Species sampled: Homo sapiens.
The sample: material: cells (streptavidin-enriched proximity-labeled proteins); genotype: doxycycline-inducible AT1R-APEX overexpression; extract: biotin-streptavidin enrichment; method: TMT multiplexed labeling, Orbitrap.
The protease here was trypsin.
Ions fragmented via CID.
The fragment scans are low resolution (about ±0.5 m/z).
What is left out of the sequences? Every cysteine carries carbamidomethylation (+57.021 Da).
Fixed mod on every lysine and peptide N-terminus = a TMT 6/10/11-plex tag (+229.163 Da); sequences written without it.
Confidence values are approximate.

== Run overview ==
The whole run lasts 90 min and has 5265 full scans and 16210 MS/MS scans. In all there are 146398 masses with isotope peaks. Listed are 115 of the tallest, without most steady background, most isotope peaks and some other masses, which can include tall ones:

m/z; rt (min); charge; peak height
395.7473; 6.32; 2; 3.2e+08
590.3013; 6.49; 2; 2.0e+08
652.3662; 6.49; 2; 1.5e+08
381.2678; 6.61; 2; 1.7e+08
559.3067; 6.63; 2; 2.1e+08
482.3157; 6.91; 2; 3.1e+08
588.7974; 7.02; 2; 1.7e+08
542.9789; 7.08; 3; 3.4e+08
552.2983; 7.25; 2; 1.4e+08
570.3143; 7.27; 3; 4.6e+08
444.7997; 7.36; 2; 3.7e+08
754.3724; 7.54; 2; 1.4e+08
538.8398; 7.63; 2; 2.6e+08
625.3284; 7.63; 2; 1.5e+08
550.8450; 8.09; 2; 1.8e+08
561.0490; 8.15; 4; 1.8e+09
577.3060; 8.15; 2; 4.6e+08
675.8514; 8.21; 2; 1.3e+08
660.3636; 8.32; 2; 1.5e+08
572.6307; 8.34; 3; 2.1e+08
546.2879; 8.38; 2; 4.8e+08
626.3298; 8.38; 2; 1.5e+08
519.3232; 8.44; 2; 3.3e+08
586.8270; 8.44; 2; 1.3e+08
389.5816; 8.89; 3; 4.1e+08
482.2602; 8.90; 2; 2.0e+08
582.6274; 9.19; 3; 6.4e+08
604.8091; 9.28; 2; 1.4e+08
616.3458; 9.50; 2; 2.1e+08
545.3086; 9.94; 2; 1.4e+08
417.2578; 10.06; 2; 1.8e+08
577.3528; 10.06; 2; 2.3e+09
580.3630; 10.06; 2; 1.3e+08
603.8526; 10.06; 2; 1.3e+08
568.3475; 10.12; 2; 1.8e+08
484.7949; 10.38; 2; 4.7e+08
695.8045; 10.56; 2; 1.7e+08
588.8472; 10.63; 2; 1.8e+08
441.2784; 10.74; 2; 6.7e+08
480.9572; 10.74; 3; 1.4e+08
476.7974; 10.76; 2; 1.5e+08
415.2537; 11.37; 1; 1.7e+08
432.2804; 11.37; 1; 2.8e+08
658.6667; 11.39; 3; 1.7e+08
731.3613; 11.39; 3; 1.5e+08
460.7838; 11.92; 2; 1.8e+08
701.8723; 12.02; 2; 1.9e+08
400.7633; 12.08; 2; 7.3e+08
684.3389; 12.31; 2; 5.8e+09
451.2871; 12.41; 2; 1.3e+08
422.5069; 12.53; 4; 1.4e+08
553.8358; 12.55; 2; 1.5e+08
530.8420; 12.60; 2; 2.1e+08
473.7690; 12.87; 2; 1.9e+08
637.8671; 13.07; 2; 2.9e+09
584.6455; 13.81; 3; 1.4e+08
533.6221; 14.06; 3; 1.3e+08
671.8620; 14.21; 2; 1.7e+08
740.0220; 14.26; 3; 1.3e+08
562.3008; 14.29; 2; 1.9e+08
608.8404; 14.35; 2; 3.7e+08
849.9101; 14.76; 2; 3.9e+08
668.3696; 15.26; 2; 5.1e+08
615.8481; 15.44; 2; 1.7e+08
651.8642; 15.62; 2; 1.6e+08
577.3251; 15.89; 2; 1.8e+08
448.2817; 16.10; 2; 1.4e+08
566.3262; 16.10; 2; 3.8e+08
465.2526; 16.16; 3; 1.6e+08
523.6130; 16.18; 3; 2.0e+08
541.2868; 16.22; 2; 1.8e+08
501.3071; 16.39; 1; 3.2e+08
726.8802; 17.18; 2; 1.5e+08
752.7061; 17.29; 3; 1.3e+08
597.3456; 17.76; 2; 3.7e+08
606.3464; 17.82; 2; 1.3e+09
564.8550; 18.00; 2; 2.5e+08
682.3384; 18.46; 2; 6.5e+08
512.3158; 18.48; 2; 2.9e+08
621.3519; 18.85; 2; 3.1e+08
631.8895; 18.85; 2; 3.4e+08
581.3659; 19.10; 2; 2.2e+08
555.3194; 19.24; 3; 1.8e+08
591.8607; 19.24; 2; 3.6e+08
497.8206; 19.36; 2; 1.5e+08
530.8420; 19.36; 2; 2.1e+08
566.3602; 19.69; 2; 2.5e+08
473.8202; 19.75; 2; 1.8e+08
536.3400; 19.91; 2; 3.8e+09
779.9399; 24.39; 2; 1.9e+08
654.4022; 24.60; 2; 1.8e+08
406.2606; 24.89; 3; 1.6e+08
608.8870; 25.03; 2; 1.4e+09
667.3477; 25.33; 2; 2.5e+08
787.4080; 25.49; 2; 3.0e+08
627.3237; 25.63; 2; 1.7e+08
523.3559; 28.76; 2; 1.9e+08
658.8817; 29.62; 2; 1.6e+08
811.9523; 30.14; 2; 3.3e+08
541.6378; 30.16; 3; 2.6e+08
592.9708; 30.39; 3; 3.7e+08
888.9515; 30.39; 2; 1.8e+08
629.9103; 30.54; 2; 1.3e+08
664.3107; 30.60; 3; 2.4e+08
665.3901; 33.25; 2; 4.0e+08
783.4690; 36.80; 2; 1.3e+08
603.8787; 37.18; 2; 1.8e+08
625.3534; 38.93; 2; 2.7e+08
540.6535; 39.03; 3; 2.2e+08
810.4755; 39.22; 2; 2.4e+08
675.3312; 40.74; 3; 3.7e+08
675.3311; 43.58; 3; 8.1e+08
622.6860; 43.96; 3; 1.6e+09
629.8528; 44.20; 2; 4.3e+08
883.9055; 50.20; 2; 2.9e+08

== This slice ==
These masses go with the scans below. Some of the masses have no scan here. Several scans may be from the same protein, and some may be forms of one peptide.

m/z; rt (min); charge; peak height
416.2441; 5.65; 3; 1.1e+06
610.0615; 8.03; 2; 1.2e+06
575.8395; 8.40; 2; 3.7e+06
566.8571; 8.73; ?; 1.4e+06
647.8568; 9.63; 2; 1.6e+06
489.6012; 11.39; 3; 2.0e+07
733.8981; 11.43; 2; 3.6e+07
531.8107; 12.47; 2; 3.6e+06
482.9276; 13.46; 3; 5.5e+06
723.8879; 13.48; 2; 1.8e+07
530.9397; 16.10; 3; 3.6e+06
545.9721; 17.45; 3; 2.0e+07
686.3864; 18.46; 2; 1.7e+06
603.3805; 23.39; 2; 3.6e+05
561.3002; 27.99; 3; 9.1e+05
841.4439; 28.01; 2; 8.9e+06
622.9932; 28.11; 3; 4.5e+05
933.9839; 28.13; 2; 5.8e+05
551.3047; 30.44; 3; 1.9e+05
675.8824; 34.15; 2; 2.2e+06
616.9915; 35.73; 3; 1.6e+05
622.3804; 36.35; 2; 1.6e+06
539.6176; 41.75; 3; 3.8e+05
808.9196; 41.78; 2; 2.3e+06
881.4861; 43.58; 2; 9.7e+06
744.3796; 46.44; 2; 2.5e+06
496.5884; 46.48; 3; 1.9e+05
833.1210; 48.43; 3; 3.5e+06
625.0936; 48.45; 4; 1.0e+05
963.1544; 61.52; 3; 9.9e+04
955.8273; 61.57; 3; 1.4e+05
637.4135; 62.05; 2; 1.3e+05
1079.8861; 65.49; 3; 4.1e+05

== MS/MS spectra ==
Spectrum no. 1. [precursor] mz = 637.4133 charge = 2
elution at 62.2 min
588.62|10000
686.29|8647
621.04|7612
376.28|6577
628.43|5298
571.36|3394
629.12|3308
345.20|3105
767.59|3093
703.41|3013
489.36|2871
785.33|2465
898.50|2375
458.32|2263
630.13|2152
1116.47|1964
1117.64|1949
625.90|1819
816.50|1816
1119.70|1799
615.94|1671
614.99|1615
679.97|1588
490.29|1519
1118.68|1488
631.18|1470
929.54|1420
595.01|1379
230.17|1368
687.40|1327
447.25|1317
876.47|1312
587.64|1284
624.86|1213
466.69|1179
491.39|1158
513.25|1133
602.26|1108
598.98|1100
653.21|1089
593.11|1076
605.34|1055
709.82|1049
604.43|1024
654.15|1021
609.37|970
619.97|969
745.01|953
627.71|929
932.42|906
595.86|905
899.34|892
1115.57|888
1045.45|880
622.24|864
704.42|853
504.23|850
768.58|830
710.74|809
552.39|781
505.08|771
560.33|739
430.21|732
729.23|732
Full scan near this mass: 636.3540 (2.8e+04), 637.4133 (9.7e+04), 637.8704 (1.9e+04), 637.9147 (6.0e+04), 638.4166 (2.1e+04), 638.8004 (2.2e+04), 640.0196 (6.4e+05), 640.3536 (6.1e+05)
Possible sequences:
* DLLDVLK (confidence 0.99)
From: Mitogen-activated protein kinase kinase kinase 4 (MAP3K4, Q9Y6R4)
Explained peaks:
- b1, 345.20
- y1, 376.28
- a2, 430.21
- b2, 458.32
- y2, 489.36
- b3, 571.36
- precursor-H2O++, 628.43
- b4, 686.29
- b4 isotope, 687.40
- y4, 703.41
- y4 isotope, 704.42
- b5, 785.33
- y5, 816.50
- b6, 898.50
- b6 isotope, 899.34
- y6, 929.54

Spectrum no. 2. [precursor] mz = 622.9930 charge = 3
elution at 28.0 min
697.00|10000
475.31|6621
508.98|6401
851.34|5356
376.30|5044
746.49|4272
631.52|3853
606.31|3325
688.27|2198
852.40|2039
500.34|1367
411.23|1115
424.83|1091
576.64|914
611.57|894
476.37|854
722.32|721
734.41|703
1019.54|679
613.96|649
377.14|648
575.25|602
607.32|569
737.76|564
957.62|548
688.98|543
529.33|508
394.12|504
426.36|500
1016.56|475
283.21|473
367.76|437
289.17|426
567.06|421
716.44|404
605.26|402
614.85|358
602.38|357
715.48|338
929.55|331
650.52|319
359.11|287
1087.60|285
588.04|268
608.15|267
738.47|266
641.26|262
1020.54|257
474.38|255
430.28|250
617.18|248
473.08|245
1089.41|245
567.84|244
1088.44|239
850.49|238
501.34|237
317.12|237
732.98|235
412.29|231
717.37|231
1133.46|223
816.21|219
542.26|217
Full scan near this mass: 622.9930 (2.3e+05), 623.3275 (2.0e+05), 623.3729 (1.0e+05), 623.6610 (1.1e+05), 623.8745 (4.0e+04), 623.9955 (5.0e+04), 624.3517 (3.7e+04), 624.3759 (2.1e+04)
Possible sequences:
* NACFEPANQMVK (confidence 0.99)
From: Tubulin alpha-1B chain (TUBA1B, P68363) (or a close relative)
Explained peaks:
- y1, 376.30
- y1 isotope, 377.14
- y5++, 424.83
- y2, 475.31
- y2 isotope, 476.37
- y7++, 508.98
- b3, 575.25
- y3, 606.31
- y3 isotope, 607.32
- b9++, 631.52
- b10-H2O++ or b10-NH3++, 688.27
- b10++, 697.00
- y4-H2O, 716.44
- b4, 722.32
- y4, 734.41
- b11++, 746.49
- b5, 851.34
- b5 isotope, 852.40
- y7, 1016.56
- b7, 1019.54
- b7 isotope, 1020.54
- b8, 1133.46

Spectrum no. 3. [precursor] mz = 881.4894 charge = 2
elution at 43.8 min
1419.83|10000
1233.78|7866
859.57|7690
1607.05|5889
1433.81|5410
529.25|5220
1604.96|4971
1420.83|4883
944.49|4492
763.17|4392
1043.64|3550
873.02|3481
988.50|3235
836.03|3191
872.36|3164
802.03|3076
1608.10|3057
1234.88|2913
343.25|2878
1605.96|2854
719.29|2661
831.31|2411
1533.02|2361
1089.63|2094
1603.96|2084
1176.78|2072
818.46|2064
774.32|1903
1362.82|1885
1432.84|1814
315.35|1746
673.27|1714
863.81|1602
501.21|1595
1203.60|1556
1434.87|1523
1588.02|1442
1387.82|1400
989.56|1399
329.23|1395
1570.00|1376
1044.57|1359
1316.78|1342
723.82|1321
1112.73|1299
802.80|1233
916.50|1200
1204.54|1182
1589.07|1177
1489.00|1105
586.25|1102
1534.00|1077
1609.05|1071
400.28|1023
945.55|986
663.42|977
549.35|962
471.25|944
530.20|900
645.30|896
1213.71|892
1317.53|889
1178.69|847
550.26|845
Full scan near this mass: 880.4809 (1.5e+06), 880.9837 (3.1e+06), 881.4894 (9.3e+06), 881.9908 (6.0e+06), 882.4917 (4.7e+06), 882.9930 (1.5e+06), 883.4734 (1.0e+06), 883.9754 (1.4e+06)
Possible sequences:
* IGEGSTGIVCIATVR (confidence 0.99)
From: Serine/threonine-protein kinase PAK 4 (PAK4, O96013)
Explained peaks:
- a1, 315.35
- b1, 343.25
- b2, 400.28
- a3, 501.21
- b3, 529.25
- b3 isotope, 530.20
- b4, 586.25
- a5, 645.30
- b5, 673.27
- y6, 719.29
- b6, 774.32
- y7, 818.46
- b7, 831.31
- precursor-H2O++, 872.36
- b8, 944.49
- b8 isotope, 945.55
- y9, 988.50
- y9 isotope, 989.56
- b9, 1043.64
- b9 isotope, 1044.57
- y10, 1089.63
- y11, 1176.78
- b10, 1203.60
- b10 isotope, 1204.54
- y12, 1233.78
- y12 isotope, 1234.88
- b11, 1316.78
- y13, 1362.82
- b12, 1387.82
- y14, 1419.83
- y14 isotope, 1420.83
- b14, 1588.02
- b14 isotope, 1589.07

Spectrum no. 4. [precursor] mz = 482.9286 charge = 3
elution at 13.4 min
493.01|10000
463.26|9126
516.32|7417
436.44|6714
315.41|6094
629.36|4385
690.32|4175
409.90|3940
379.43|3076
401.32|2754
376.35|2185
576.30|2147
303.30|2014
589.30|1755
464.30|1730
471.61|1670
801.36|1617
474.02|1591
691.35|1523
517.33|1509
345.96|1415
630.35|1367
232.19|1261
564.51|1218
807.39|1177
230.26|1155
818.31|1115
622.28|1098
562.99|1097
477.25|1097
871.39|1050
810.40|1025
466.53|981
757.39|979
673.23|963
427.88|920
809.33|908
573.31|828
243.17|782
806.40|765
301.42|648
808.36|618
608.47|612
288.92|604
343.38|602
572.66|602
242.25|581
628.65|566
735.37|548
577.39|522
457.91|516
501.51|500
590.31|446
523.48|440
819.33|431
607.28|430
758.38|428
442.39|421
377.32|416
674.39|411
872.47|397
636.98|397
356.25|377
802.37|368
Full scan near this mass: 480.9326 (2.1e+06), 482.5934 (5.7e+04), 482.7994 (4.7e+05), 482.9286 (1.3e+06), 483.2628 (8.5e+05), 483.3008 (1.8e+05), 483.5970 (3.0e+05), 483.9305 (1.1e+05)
Possible sequences:
* SAGAIQNLCAGR (confidence 0.99)
From: Catenin delta-1 (CTNND1, O60716)
Explained peaks:
- y2, 232.19
- y3, 303.30
- b5++, 315.41
- y6++, 345.96
- b6++, 379.43
- y7++, 409.90
- b7++, 436.44
- y4, 463.26
- y4 isotope, 464.30
- y8++, 466.53
- precursor-H2O+++, 477.25
- b8++, 493.01
- b4, 516.32
- b4 isotope, 517.33
- y5, 576.30
- y5 isotope, 577.39
- b10++, 608.47
- b5, 629.36
- b5 isotope, 630.35
- b11++, 636.98
- y6, 690.32
- y6 isotope, 691.35
- b6, 757.39
- b6 isotope, 758.38
- y7-NH3, 801.36
- y7-NH3 isotope, 802.37
- y7, 818.31
- y7 isotope, 819.33
- b7, 871.39
- b7 isotope, 872.47

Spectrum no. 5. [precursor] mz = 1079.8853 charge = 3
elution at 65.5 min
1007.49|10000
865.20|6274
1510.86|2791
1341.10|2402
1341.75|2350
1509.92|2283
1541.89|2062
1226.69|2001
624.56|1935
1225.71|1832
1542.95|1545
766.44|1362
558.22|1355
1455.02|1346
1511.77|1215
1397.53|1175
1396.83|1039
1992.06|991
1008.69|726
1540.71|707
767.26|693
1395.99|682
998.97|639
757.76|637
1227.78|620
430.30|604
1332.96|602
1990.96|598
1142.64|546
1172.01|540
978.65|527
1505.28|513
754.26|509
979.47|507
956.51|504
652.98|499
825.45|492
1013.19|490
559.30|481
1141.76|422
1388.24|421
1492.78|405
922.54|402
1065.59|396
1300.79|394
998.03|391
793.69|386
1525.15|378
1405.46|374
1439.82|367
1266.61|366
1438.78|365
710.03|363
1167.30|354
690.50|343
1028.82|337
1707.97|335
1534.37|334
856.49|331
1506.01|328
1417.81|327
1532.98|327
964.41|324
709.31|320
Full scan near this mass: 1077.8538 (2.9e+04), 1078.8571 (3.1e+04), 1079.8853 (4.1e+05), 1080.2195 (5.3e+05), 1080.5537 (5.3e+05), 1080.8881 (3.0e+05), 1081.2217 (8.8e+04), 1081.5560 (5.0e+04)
Possible sequences: no reliable match

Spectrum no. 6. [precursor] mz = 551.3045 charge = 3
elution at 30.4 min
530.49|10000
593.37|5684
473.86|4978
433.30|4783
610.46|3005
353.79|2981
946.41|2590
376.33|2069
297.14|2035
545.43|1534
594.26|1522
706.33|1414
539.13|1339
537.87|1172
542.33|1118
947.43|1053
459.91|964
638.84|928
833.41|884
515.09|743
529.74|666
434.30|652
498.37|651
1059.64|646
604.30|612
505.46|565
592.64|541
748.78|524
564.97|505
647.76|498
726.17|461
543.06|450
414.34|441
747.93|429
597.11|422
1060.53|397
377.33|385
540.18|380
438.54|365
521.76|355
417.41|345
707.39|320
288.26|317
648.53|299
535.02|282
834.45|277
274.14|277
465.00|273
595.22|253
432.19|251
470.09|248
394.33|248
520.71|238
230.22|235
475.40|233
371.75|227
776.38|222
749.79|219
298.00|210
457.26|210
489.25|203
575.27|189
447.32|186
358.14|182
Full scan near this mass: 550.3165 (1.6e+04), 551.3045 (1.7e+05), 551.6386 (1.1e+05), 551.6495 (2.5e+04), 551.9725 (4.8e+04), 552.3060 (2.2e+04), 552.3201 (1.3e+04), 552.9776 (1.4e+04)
Possible sequences:
* GVETCGILCGK (confidence 0.99)
From: STAM-binding protein (STAMBP, O95630)
Explained peaks:
- y3++, 297.14
- y4++, 353.79
- y1, 376.33
- y1 isotope, 377.33
- y2, 433.30
- y2 isotope, 434.30
- b7++, 473.86
- b8++, 530.49
- precursor-H2O+++, 545.43
- y3-H2O, 575.27
- y3, 593.37
- y3 isotope, 594.26
- b9++, 610.46
- b10++, 638.84
- y4, 706.33
- y4 isotope, 707.39
- b5, 776.38
- b6, 833.41
- b6 isotope, 834.45
- b7, 946.41
- b7 isotope, 947.43
- b8, 1059.64
- b8 isotope, 1060.53

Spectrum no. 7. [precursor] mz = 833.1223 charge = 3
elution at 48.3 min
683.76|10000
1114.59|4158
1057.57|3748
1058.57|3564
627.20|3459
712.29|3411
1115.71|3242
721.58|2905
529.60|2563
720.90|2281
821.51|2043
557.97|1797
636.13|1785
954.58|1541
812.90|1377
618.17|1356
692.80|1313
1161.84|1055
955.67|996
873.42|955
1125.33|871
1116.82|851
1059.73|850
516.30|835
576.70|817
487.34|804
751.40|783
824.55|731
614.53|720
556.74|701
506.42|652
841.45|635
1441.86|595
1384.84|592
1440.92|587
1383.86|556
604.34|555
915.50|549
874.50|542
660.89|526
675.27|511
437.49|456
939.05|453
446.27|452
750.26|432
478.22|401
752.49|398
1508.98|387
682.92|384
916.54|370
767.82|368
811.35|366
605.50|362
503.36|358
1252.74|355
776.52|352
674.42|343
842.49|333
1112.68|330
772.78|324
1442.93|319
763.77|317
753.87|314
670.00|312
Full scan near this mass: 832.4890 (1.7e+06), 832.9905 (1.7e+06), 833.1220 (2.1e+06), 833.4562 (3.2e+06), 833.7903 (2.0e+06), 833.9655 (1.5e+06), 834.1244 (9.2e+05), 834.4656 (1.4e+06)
Possible sequences:
* TGQPDLLGTGTLGPSPTATGTLGR (confidence 0.99)
From: Protein eva-1 homolog B (EVA1B, Q9NVM1)
Explained peaks:
- y4, 446.27
- y5, 503.36
- b3, 516.30
- y11++, 529.60
- y12++, 557.97
- y6, 604.34
- y13++, 614.53
- b11++, 636.13
- y7, 675.27
- b13-H2O++, 712.29
- b13++, 720.90
- y8, 776.52
- b15++, 812.90
- b6, 841.45
- b6 isotope, 842.49
- y9, 873.42
- y9 isotope, 874.50
- b7, 954.58
- b7 isotope, 955.67
- y11, 1057.57
- b9, 1112.68
- y12, 1114.59
- y12 isotope, 1115.71
- b11-H2O, 1252.74
- b12, 1383.86
- b12 isotope, 1384.84
- b13, 1440.92
- b13 isotope, 1441.86

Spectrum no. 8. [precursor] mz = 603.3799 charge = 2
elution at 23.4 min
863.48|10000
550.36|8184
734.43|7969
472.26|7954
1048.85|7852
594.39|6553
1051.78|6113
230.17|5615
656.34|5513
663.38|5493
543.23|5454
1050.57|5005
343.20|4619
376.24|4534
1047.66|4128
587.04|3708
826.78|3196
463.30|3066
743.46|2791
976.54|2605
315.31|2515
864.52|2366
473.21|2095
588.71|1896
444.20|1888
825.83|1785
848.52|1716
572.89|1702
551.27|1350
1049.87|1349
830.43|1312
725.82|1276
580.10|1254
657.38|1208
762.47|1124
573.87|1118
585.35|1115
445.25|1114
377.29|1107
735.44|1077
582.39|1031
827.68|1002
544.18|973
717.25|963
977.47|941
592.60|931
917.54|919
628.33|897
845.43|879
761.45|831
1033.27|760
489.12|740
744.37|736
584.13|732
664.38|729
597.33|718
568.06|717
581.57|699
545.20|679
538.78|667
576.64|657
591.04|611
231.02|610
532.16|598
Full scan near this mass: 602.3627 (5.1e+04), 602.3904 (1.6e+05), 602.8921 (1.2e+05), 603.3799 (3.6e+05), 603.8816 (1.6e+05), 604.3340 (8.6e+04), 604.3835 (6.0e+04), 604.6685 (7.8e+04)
Possible sequences:
* IEALSSK (confidence 0.99)
From: TNF receptor-associated factor 2 (TRAF2, Q12933)
Explained peaks:
- a1, 315.31
- b1, 343.20
- y1, 376.24
- y1 isotope, 377.29
- a2, 444.20
- y2, 463.30
- b2, 472.26
- b2 isotope, 473.21
- y3-H2O, 532.16
- b3, 543.23
- b3 isotope, 544.18
- y3, 550.36
- y3 isotope, 551.27
- precursor-H2O++, 594.39
- b4, 656.34
- b4 isotope, 657.38
- y4, 663.38
- y4 isotope, 664.38
- y5, 734.43
- y5 isotope, 735.44
- b5, 743.46
- b5 isotope, 744.37
- b6, 830.43
- y6-H2O, 845.43
- y6, 863.48
- y6 isotope, 864.52

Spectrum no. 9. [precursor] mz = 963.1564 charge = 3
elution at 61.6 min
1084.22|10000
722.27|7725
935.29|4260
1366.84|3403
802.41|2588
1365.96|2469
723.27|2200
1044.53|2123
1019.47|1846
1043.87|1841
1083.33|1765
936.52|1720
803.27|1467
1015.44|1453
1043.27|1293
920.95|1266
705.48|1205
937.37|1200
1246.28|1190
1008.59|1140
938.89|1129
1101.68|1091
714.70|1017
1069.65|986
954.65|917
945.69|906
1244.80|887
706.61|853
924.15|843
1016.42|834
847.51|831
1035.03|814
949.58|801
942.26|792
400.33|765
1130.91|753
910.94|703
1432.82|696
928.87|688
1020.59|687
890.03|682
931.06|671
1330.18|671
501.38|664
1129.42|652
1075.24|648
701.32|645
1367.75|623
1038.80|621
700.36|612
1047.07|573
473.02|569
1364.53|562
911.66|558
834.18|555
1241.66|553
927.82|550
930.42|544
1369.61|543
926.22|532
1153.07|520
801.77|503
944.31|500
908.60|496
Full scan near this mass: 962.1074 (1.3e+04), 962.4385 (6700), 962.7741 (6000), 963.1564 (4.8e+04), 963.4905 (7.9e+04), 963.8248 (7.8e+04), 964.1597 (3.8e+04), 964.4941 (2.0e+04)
Possible sequences:
* GLTWDAAAPPGPAPWEAPEPPQPQR + a sodium ion in place of a proton (+21.982 Da) (site open) (confidence 0.40)
From: MARVEL domain-containing protein 3 (MARVELD3, Q96A59), if the peptide is right
Explained peaks:
- b3, 501.38
- y6, 722.27
- y6 isotope, 723.27
- b5, 802.41
- b5 isotope, 803.27
- y8-H2O, 930.42
- b16++, 935.29
- b7, 944.31
- b8, 1015.44
- b8 isotope, 1016.42
- y9, 1019.47
- y9 isotope, 1020.59
- y20++, 1043.87
- b19++, 1083.33
- y23++ or b22++, 1244.80

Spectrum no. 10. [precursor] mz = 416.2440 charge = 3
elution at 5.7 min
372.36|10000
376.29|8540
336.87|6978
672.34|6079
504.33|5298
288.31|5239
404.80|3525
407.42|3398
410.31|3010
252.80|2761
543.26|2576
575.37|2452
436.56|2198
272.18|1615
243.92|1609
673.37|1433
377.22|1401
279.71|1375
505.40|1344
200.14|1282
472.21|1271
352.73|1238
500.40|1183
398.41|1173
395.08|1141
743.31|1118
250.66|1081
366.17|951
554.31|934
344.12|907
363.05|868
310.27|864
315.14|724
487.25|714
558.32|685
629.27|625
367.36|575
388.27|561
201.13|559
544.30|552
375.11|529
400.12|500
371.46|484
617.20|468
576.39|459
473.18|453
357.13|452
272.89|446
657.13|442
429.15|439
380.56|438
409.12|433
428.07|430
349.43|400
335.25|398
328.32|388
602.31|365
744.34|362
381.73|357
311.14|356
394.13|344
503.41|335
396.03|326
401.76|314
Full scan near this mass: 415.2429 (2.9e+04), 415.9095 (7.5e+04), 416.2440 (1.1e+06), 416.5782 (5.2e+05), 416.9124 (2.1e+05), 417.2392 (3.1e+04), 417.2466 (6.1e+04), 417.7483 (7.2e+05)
Possible sequences:
* NQAEAQK (confidence 0.99)
From: Nectin-2 (NECTIN2, Q92692)
Explained peaks:
- y2++, 252.80
- y3++, 288.31
- b4++, 336.87
- b1, 344.12
- y4++, 352.73
- b5++, 372.36
- y1, 376.29
- y1 isotope, 377.22
- y5++, 388.27
- precursor-H2O+++, 410.31
- b6++, 436.56
- b2, 472.21
- b2 isotope, 473.18
- y2-NH3, 487.25
- y2, 504.33
- y2 isotope, 505.40
- b3, 543.26
- b3 isotope, 544.30
- y3-NH3, 558.32
- y3, 575.37
- y3 isotope, 576.39
- b4, 672.34
- b4 isotope, 673.37
- b5, 743.31
- b5 isotope, 744.34

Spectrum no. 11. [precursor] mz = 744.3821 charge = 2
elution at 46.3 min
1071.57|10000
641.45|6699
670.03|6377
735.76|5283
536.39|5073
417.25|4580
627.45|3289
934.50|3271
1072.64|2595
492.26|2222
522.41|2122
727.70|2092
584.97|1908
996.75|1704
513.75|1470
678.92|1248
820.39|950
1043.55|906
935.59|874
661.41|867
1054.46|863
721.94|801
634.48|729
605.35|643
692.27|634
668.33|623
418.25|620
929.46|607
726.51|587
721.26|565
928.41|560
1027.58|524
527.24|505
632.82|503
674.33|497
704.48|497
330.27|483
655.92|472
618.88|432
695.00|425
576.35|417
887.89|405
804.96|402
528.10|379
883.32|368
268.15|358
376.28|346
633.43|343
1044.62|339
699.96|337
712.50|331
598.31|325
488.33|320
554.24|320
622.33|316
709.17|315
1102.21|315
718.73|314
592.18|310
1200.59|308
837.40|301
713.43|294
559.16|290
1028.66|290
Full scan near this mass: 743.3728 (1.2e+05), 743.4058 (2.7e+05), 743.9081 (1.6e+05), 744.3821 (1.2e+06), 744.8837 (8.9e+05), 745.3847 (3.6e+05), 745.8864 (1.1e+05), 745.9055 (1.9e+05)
Possible sequences:
* FDLSQNHPLGM (confidence 0.99)
From: Fatty acid synthase (FASN, P49327)
Explained peaks:
- y4, 417.25
- y4 isotope, 418.25
- b2, 492.26
- b7++, 536.39
- y5, 554.24
- b8++, 584.97
- b3, 605.35
- b9++, 641.45
- y6, 668.33
- b10++, 670.03
- b4-H2O, 674.33
- b4, 692.27
- precursor-H2O++, 735.76
- b5, 820.39
- y8, 883.32
- b6, 934.50
- b6 isotope, 935.59
- a7, 1043.55
- b7-NH3, 1054.46
- b7, 1071.57
- b7 isotope, 1072.64

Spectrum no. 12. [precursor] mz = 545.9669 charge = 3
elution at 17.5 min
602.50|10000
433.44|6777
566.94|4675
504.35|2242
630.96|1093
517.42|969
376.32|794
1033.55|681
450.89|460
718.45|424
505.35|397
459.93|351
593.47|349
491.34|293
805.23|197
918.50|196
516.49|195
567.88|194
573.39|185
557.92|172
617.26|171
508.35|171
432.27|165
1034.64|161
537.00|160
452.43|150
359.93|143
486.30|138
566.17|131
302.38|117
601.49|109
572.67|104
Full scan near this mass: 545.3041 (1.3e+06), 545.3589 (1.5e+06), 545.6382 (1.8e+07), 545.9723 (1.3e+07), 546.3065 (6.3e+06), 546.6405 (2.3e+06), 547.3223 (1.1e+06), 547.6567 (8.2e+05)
Possible sequences:
* EEETSIDVAGK (confidence 0.99)
From: Monocarboxylate transporter 1 (SLC16A1, P53985)
Explained peaks:
- y1, 376.32
- y2, 433.44
- y3, 504.35
- y3 isotope, 505.35
- b7++, 517.42
- b8++, 566.94
- b9-H2O++, 593.47
- b9++, 602.50
- b10++, 630.96
- b7, 1033.55
- b7 isotope, 1034.64

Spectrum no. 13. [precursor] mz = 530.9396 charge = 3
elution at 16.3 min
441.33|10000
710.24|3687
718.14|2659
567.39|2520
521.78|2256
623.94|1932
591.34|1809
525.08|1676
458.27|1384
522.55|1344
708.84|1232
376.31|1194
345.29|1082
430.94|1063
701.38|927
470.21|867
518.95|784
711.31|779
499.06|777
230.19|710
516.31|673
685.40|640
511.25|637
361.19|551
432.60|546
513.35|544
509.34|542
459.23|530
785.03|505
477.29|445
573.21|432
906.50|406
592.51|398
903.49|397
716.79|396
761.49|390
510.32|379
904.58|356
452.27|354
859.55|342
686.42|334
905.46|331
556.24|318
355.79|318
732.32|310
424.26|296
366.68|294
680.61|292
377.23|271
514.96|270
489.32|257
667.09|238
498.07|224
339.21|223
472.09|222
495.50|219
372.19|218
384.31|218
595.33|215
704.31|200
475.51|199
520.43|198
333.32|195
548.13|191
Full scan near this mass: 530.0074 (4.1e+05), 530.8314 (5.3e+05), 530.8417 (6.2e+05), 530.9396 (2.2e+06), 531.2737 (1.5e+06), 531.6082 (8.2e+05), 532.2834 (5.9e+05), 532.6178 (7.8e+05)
Possible sequences: no peptide assigned

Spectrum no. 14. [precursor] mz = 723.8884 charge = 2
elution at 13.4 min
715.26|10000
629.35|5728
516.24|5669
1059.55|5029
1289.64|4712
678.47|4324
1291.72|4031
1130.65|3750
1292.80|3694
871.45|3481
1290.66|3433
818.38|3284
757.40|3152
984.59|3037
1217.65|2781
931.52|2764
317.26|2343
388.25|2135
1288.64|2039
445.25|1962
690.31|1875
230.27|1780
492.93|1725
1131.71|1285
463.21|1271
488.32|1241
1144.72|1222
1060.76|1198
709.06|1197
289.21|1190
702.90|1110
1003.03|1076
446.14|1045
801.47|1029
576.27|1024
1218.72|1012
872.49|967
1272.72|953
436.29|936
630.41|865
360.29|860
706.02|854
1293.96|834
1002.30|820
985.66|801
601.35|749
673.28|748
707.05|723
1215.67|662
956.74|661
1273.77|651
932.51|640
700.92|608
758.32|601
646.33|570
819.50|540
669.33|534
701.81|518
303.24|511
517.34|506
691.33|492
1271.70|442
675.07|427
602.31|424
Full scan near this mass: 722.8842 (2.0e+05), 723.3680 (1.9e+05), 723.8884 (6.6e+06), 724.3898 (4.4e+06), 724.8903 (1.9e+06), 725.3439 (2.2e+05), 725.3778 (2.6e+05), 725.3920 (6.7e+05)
Same neutral mass as scan 4, in a different charge state and at about the same time. Recurring here: that scan's b5, b6, b7, y3, y4, y5, y6 and y7.
Possible sequences:
* SAGAIQNLCAGR (confidence 0.99)
From: Catenin delta-1 (CTNND1, O60716)
Explained peaks:
- a1, 289.21
- y3, 303.24
- b1, 317.26
- a2, 360.29
- b2, 388.25
- b3, 445.25
- y4, 463.21
- a4, 488.32
- b4, 516.24
- b4 isotope, 517.34
- y5, 576.27
- a5, 601.35
- b5, 629.35
- b5 isotope, 630.41
- y6-NH3, 673.28
- y6, 690.31
- y6 isotope, 691.33
- precursor-H2O++, 715.26
- b6, 757.40
- b6 isotope, 758.32
- y7, 818.38
- y7 isotope, 819.50
- b7, 871.45
- b7 isotope, 872.49
- y8, 931.52
- y8 isotope, 932.51
- b8, 984.59
- b8 isotope, 985.66
- y10, 1059.55
- y11, 1130.65
- y11 isotope, 1131.71
- b9, 1144.72
- b10, 1215.67
- b11, 1272.72
- b11 isotope, 1273.77

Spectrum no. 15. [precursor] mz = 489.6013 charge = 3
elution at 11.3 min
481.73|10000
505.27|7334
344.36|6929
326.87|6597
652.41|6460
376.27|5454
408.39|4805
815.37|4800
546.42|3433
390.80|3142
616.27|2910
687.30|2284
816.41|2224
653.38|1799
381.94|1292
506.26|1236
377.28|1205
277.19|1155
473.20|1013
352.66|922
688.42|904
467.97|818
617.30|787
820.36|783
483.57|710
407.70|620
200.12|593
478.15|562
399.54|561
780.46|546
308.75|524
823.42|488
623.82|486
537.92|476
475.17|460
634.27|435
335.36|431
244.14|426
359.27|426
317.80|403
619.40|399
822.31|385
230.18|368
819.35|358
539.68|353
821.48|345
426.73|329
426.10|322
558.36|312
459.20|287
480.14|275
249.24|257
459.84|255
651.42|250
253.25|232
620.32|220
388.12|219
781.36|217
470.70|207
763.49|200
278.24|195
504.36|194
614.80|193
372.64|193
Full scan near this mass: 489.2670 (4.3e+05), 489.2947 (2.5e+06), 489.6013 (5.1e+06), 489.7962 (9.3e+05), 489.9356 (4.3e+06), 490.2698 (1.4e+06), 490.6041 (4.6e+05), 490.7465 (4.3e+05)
Possible sequences:
* EQEAQFEK (confidence 0.99)
From: Catenin delta-1 (CTNND1, O60716)
Explained peaks:
- y3++, 326.87
- b4++, 344.36
- y1, 376.27
- y1 isotope, 377.28
- y4++, 390.80
- b5++, 408.39
- a2, 459.20
- b6-H2O++ or b6-NH3++, 473.20
- b6++, 481.73
- y2, 505.27
- y2 isotope, 506.26
- b7++, 546.42
- b3, 616.27
- b3 isotope, 617.30
- y3, 652.41
- y3 isotope, 653.38
- b4, 687.30
- b4 isotope, 688.42
- y4, 780.46
- y4 isotope, 781.36
- b5, 815.37
- b5 isotope, 816.41

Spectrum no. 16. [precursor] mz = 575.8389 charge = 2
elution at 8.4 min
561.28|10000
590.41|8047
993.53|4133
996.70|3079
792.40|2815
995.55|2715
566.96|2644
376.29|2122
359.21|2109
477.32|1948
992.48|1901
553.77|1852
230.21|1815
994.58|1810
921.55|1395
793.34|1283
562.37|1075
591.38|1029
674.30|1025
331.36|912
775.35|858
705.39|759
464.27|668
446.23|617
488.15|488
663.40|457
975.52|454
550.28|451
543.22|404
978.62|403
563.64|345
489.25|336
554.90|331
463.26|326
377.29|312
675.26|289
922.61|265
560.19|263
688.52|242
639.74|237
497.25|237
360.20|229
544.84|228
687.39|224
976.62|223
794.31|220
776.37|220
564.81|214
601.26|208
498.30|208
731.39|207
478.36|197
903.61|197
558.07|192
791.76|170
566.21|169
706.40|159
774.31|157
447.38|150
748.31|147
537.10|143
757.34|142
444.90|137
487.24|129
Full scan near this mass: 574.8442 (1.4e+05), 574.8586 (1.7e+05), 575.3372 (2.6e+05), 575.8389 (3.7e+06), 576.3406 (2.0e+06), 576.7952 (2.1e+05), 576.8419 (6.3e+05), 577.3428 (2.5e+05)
Possible sequences: unknown

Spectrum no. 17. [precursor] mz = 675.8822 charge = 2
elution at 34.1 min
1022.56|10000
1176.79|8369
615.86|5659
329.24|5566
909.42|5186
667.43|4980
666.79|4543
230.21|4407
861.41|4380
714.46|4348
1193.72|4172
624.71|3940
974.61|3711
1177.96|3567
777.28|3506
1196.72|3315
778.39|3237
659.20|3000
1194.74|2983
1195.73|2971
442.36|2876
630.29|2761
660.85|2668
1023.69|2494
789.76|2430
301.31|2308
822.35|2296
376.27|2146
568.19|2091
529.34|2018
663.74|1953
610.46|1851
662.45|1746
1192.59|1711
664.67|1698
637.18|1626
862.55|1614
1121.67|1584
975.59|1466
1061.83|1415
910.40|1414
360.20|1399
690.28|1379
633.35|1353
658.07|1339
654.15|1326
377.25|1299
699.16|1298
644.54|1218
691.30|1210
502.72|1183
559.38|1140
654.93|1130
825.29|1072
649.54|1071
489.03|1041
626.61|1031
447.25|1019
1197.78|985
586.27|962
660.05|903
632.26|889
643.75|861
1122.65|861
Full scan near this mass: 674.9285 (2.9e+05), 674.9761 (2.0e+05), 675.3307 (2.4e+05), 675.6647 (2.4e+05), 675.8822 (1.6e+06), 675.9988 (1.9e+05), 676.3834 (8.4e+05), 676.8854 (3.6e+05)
Possible sequences:
* VISGQFLSDR (confidence 0.99)
From: 1-phosphatidylinositol 4,5-bisphosphate phosphodiesterase beta-3 (PLCB3, Q01970)
Explained peaks:
- a1, 301.31
- b1, 329.24
- y3-NH3, 360.20
- b2, 442.36
- b3, 529.34
- b4, 586.27
- precursor-H2O++, 666.79
- b5, 714.46
- y7, 822.35
- b6, 861.41
- b6 isotope, 862.55
- y8, 909.42
- y8 isotope, 910.40
- b7, 974.61
- b7 isotope, 975.59
- y9, 1022.56
- y9 isotope, 1023.69
- b9, 1176.79
- b9 isotope, 1177.96

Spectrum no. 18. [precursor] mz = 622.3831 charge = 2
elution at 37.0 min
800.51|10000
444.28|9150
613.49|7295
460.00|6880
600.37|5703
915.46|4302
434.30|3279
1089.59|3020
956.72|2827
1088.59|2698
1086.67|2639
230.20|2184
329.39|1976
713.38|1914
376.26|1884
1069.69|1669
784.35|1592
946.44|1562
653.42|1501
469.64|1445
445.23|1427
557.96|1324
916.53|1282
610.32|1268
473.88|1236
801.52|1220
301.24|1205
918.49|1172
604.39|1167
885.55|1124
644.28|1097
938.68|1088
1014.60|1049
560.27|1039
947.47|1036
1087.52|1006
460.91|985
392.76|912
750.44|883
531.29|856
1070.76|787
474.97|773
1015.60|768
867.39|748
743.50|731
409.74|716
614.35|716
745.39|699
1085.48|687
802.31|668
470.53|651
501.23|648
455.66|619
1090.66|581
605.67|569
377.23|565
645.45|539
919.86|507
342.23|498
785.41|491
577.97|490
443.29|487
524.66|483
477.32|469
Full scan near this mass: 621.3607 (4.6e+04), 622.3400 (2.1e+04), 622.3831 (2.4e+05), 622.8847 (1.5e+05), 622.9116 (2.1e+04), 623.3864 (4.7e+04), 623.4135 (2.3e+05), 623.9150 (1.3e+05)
Possible sequences:
* VDGVIATAIR (confidence 0.99)
From: RNA polymerase II-associated protein 1 (RPAP1, Q9BWH6)
Explained peaks:
- a1, 301.24
- b1, 329.39
- y3-NH3, 342.23
- y4-NH3, 443.29
- b2, 444.28
- b2 isotope, 445.23
- y4, 460.00
- y4 isotope, 460.91
- b3, 501.23
- y5, 531.29
- b4, 600.37
- precursor-H2O++, 613.49
- y6, 644.28
- y6 isotope, 645.45
- b5, 713.38
- y7, 743.50
- b6, 784.35
- b6 isotope, 785.41
- y8, 800.51
- y8 isotope, 801.52
- b7-H2O, 867.39
- b7, 885.55
- y9, 915.46
- y9 isotope, 916.53
- b8-H2O, 938.68
- b8, 956.72
- b9, 1069.69
- b9 isotope, 1070.76

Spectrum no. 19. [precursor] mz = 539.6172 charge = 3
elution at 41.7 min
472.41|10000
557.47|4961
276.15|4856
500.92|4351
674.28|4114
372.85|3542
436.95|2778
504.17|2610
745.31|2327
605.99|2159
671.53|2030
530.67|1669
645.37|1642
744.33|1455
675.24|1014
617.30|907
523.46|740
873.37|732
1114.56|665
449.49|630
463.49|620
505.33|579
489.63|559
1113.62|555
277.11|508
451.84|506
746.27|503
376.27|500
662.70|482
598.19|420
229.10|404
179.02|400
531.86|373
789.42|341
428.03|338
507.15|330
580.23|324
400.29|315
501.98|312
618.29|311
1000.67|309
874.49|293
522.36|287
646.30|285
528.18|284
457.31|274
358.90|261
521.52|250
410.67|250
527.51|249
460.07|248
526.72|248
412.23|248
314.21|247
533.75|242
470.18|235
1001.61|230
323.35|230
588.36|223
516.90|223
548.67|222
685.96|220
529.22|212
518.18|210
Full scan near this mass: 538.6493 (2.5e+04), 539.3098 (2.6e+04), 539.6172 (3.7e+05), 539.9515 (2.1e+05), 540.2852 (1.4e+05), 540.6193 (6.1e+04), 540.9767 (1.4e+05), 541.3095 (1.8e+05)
Possible sequences:
* AVSTGVQAGIPMPC (confidence 0.99)
From: 6-phosphogluconate dehydrogenase, decarboxylating (PGD, P52209)
Explained peaks:
- y1, 179.02
- y2, 276.15
- b6++, 372.85
- b2, 400.29
- b7++, 436.95
- b8++, 472.41
- b9++, 500.92
- y4, 504.17
- y4 isotope, 505.33
- b10++, 557.47
- b4, 588.36
- b11++, 605.99
- y5, 617.30
- y5 isotope, 618.29
- b5, 645.37
- b5 isotope, 646.30
- b12++, 671.53
- y6, 674.28
- y6 isotope, 675.24
- b6, 744.33
- y7, 745.31
- y7 isotope, 746.27
- y8, 873.37
- y8 isotope, 874.49
- b9, 1000.67
- b9 isotope, 1001.61
- b10, 1113.62

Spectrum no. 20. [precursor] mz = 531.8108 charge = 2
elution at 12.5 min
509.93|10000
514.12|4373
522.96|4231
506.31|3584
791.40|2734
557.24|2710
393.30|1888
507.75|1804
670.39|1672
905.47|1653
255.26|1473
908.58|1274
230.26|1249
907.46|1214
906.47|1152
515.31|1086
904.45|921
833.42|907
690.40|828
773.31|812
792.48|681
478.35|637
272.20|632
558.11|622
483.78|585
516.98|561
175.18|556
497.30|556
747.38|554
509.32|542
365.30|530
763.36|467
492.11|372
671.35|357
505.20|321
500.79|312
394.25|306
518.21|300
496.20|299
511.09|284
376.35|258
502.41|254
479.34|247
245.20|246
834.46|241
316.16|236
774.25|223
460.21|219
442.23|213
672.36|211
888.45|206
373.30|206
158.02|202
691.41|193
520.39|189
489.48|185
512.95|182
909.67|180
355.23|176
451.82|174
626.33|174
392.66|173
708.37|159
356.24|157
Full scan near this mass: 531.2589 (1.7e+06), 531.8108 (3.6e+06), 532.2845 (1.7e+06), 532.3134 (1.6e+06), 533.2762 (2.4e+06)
Possible sequences:
* YLPSTPR (confidence 0.99)
From: MARVEL domain-containing protein 3 (MARVELD3, Q96A59)
Explained peaks:
- y1-NH3, 158.02
- y1, 175.18
- y2, 272.20
- a1, 365.30
- y3, 373.30
- b1, 393.30
- b1 isotope, 394.25
- y4-H2O, 442.23
- y4, 460.21
- a2, 478.35
- b2, 506.31
- precursor-H2O++, 522.96
- y5, 557.24
- y5 isotope, 558.11
- y6, 670.39
- y6 isotope, 671.35
- b4, 690.40
- b4 isotope, 691.41
- b5, 791.40
- b5 isotope, 792.48
- b6, 888.45

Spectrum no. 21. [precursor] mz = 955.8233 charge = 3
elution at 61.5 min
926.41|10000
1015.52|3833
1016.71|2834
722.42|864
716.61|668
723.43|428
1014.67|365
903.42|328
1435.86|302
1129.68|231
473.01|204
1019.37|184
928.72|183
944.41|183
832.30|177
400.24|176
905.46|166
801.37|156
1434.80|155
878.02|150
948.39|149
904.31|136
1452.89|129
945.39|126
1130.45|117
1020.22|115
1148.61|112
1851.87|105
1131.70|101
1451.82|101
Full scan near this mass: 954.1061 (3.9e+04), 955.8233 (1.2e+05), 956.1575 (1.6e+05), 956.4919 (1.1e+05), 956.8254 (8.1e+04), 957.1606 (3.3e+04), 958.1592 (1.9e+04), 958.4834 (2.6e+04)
Possible sequences:
* GLTWDAAAPPGPAPWEAPEPPQPQR (confidence 0.90)
From: MARVEL domain-containing protein 3 (MARVELD3, Q96A59)
Explained peaks:
- y12++, 716.61
- y6, 722.42
- y6 isotope, 723.43
- y17++ or b7-H2O, 926.41
- b8, 1015.52
- b8 isotope, 1016.71
- b13, 1434.80

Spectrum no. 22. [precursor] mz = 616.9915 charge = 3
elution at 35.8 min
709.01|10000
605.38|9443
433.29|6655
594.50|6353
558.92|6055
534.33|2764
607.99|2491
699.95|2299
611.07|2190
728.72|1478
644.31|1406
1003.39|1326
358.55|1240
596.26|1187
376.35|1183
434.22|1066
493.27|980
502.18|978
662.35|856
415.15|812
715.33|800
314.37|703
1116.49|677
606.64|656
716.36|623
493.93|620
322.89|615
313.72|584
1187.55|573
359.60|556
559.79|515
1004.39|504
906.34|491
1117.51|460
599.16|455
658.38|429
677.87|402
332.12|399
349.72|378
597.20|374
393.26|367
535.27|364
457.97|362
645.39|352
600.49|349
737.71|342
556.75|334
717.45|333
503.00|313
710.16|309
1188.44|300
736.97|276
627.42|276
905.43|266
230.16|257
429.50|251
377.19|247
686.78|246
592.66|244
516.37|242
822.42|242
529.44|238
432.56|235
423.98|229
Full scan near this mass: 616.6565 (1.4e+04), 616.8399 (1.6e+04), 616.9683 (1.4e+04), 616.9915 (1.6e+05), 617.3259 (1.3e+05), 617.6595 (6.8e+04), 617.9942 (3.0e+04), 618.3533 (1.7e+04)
Possible sequences:
* MNYDSYLAQTGK (confidence 0.99)
From: Prominin-1 (PROM1, O43490)
Explained peaks:
- y1, 376.35
- y1 isotope, 377.19
- y6++, 423.98
- y2, 433.29
- y2 isotope, 434.22
- b6-H2O++, 493.27
- b6++, 502.18
- y3-H2O, 516.37
- y3, 534.33
- y3 isotope, 535.27
- b7++, 558.92
- b8++, 594.50
- precursor-H2O+++, 611.07
- y4-H2O, 644.31
- b9++, 658.38
- y4, 662.35
- b10-H2O++, 699.95
- b10++, 709.01
- y5-H2O, 715.33
- b5-H2O, 822.42
- b6, 1003.39
- b6 isotope, 1004.39
- b7, 1116.49
- b7 isotope, 1117.51
- b8, 1187.55
- b8 isotope, 1188.44

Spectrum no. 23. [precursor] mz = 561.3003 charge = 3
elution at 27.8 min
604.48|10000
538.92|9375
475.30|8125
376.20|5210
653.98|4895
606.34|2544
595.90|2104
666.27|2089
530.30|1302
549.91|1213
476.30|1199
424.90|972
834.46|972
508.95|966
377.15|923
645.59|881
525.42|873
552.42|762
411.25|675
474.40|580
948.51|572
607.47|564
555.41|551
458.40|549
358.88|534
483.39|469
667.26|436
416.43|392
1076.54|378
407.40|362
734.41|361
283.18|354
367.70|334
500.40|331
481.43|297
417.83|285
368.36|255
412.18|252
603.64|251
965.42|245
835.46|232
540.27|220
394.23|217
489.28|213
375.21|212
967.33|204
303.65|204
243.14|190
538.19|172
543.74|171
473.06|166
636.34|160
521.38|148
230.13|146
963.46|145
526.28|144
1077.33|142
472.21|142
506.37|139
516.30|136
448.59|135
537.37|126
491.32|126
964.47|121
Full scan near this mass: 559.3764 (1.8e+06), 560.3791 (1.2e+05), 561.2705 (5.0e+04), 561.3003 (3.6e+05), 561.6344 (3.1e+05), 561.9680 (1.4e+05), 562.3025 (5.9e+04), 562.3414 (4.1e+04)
Against scan 2, this peptide measures about 185.08 Da lighter. Shared peaks include that scan's y1, y2, y3, y4, y5++ and y7++. Shifted by that mass, divided by the ion's charge: that scan's b5 to 666.27 (b3 here), b7 to 834.46 (b5 here), b8 to 948.51 (b6 here), b9++ to 538.92 (b7++ here), b10++ to 604.48 (b8++ here).
Possible sequences:
* CFEPANQMVK (confidence 0.99)
From: Tubulin alpha-1B chain (TUBA1B, P68363) (or a close relative)
Explained peaks:
- y3++, 303.65
- y4++, 367.70
- y1, 376.20
- y1 isotope, 377.15
- b5++, 417.83
- y5++, 424.90
- y2, 475.30
- y2 isotope, 476.30
- y7++, 508.95
- b7++, 538.92
- b8++, 604.48
- y3, 606.34
- y3 isotope, 607.47
- b9++, 653.98
- b3, 666.27
- b3 isotope, 667.26
- y4, 734.41
- b5, 834.46
- b5 isotope, 835.46
- b6, 948.51
- b7, 1076.54

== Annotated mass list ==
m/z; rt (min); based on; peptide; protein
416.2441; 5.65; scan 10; NQAEAQK; NECTIN2
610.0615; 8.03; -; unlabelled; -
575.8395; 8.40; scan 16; unlabelled; -
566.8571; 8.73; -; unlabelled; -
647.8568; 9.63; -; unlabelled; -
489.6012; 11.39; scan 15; EQEAQFEK; CTNND1
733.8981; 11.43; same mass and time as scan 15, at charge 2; EQEAQFEK; CTNND1
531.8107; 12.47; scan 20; YLPSTPR; MARVELD3
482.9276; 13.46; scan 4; SAGAIQNLCAGR; CTNND1
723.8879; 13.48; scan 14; SAGAIQNLCAGR; CTNND1
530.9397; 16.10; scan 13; unlabelled; -
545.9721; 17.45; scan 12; EEETSIDVAGK; SLC16A1
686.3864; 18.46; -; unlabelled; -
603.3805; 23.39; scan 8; IEALSSK; TRAF2
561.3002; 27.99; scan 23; CFEPANQMVK; TUBA1B (or a close relative)
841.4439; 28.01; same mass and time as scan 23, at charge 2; CFEPANQMVK; TUBA1B (or a close relative)
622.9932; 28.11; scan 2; NACFEPANQMVK; TUBA1B (or a close relative)
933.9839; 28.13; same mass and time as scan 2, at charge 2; NACFEPANQMVK; TUBA1B (or a close relative)
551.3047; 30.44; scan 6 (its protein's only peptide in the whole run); GVETCGILCGK; STAMBP (rests on one peptide)
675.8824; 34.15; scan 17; VISGQFLSDR; PLCB3
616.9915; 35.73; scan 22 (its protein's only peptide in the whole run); MNYDSYLAQTGK; PROM1 (rests on one peptide)
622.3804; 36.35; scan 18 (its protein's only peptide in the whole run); VDGVIATAIR; RPAP1 (rests on one peptide)
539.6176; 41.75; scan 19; AVSTGVQAGIPMPC; PGD
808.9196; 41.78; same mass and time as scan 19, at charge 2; AVSTGVQAGIPMPC; PGD
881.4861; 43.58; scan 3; IGEGSTGIVCIATVR; PAK4
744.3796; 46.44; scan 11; FDLSQNHPLGM; FASN
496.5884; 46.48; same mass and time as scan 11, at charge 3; FDLSQNHPLGM; FASN
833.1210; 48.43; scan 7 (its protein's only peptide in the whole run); TGQPDLLGTGTLGPSPTATGTLGR; EVA1B (rests on one peptide)
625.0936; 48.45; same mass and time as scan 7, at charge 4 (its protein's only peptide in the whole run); TGQPDLLGTGTLGPSPTATGTLGR; EVA1B (rests on one peptide)
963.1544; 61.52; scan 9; GLTWDAAAPPGPAPWEAPEPPQPQR, carrying a sodium ion in place of a proton (+21.982 Da) at an undetermined site (only a guess); MARVELD3, if the peptide is right
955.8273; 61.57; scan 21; GLTWDAAAPPGPAPWEAPEPPQPQR; MARVELD3
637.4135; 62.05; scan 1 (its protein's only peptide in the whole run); DLLDVLK; MAP3K4 (rests on one peptide)
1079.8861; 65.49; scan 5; unlabelled; -

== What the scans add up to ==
- Scans 2 and 23: 2 peptides of Tubulin alpha-1B chain (TUBA1B, P68363). These scans cover residues 293-304 of its 451 residues. Each could also come from a close relative.
- Scans 4, 14 and 15: 2 peptides of Catenin delta-1 (CTNND1, O60716). These scans cover residues 18-25 and 684-695 of its 968 residues.
- Scans 20 and 21: 2 peptides of MARVEL domain-containing protein 3 (MARVELD3, Q96A59). These scans cover residues 121-145 and 163-169 of its 401 residues. Scan 9 may belong here too.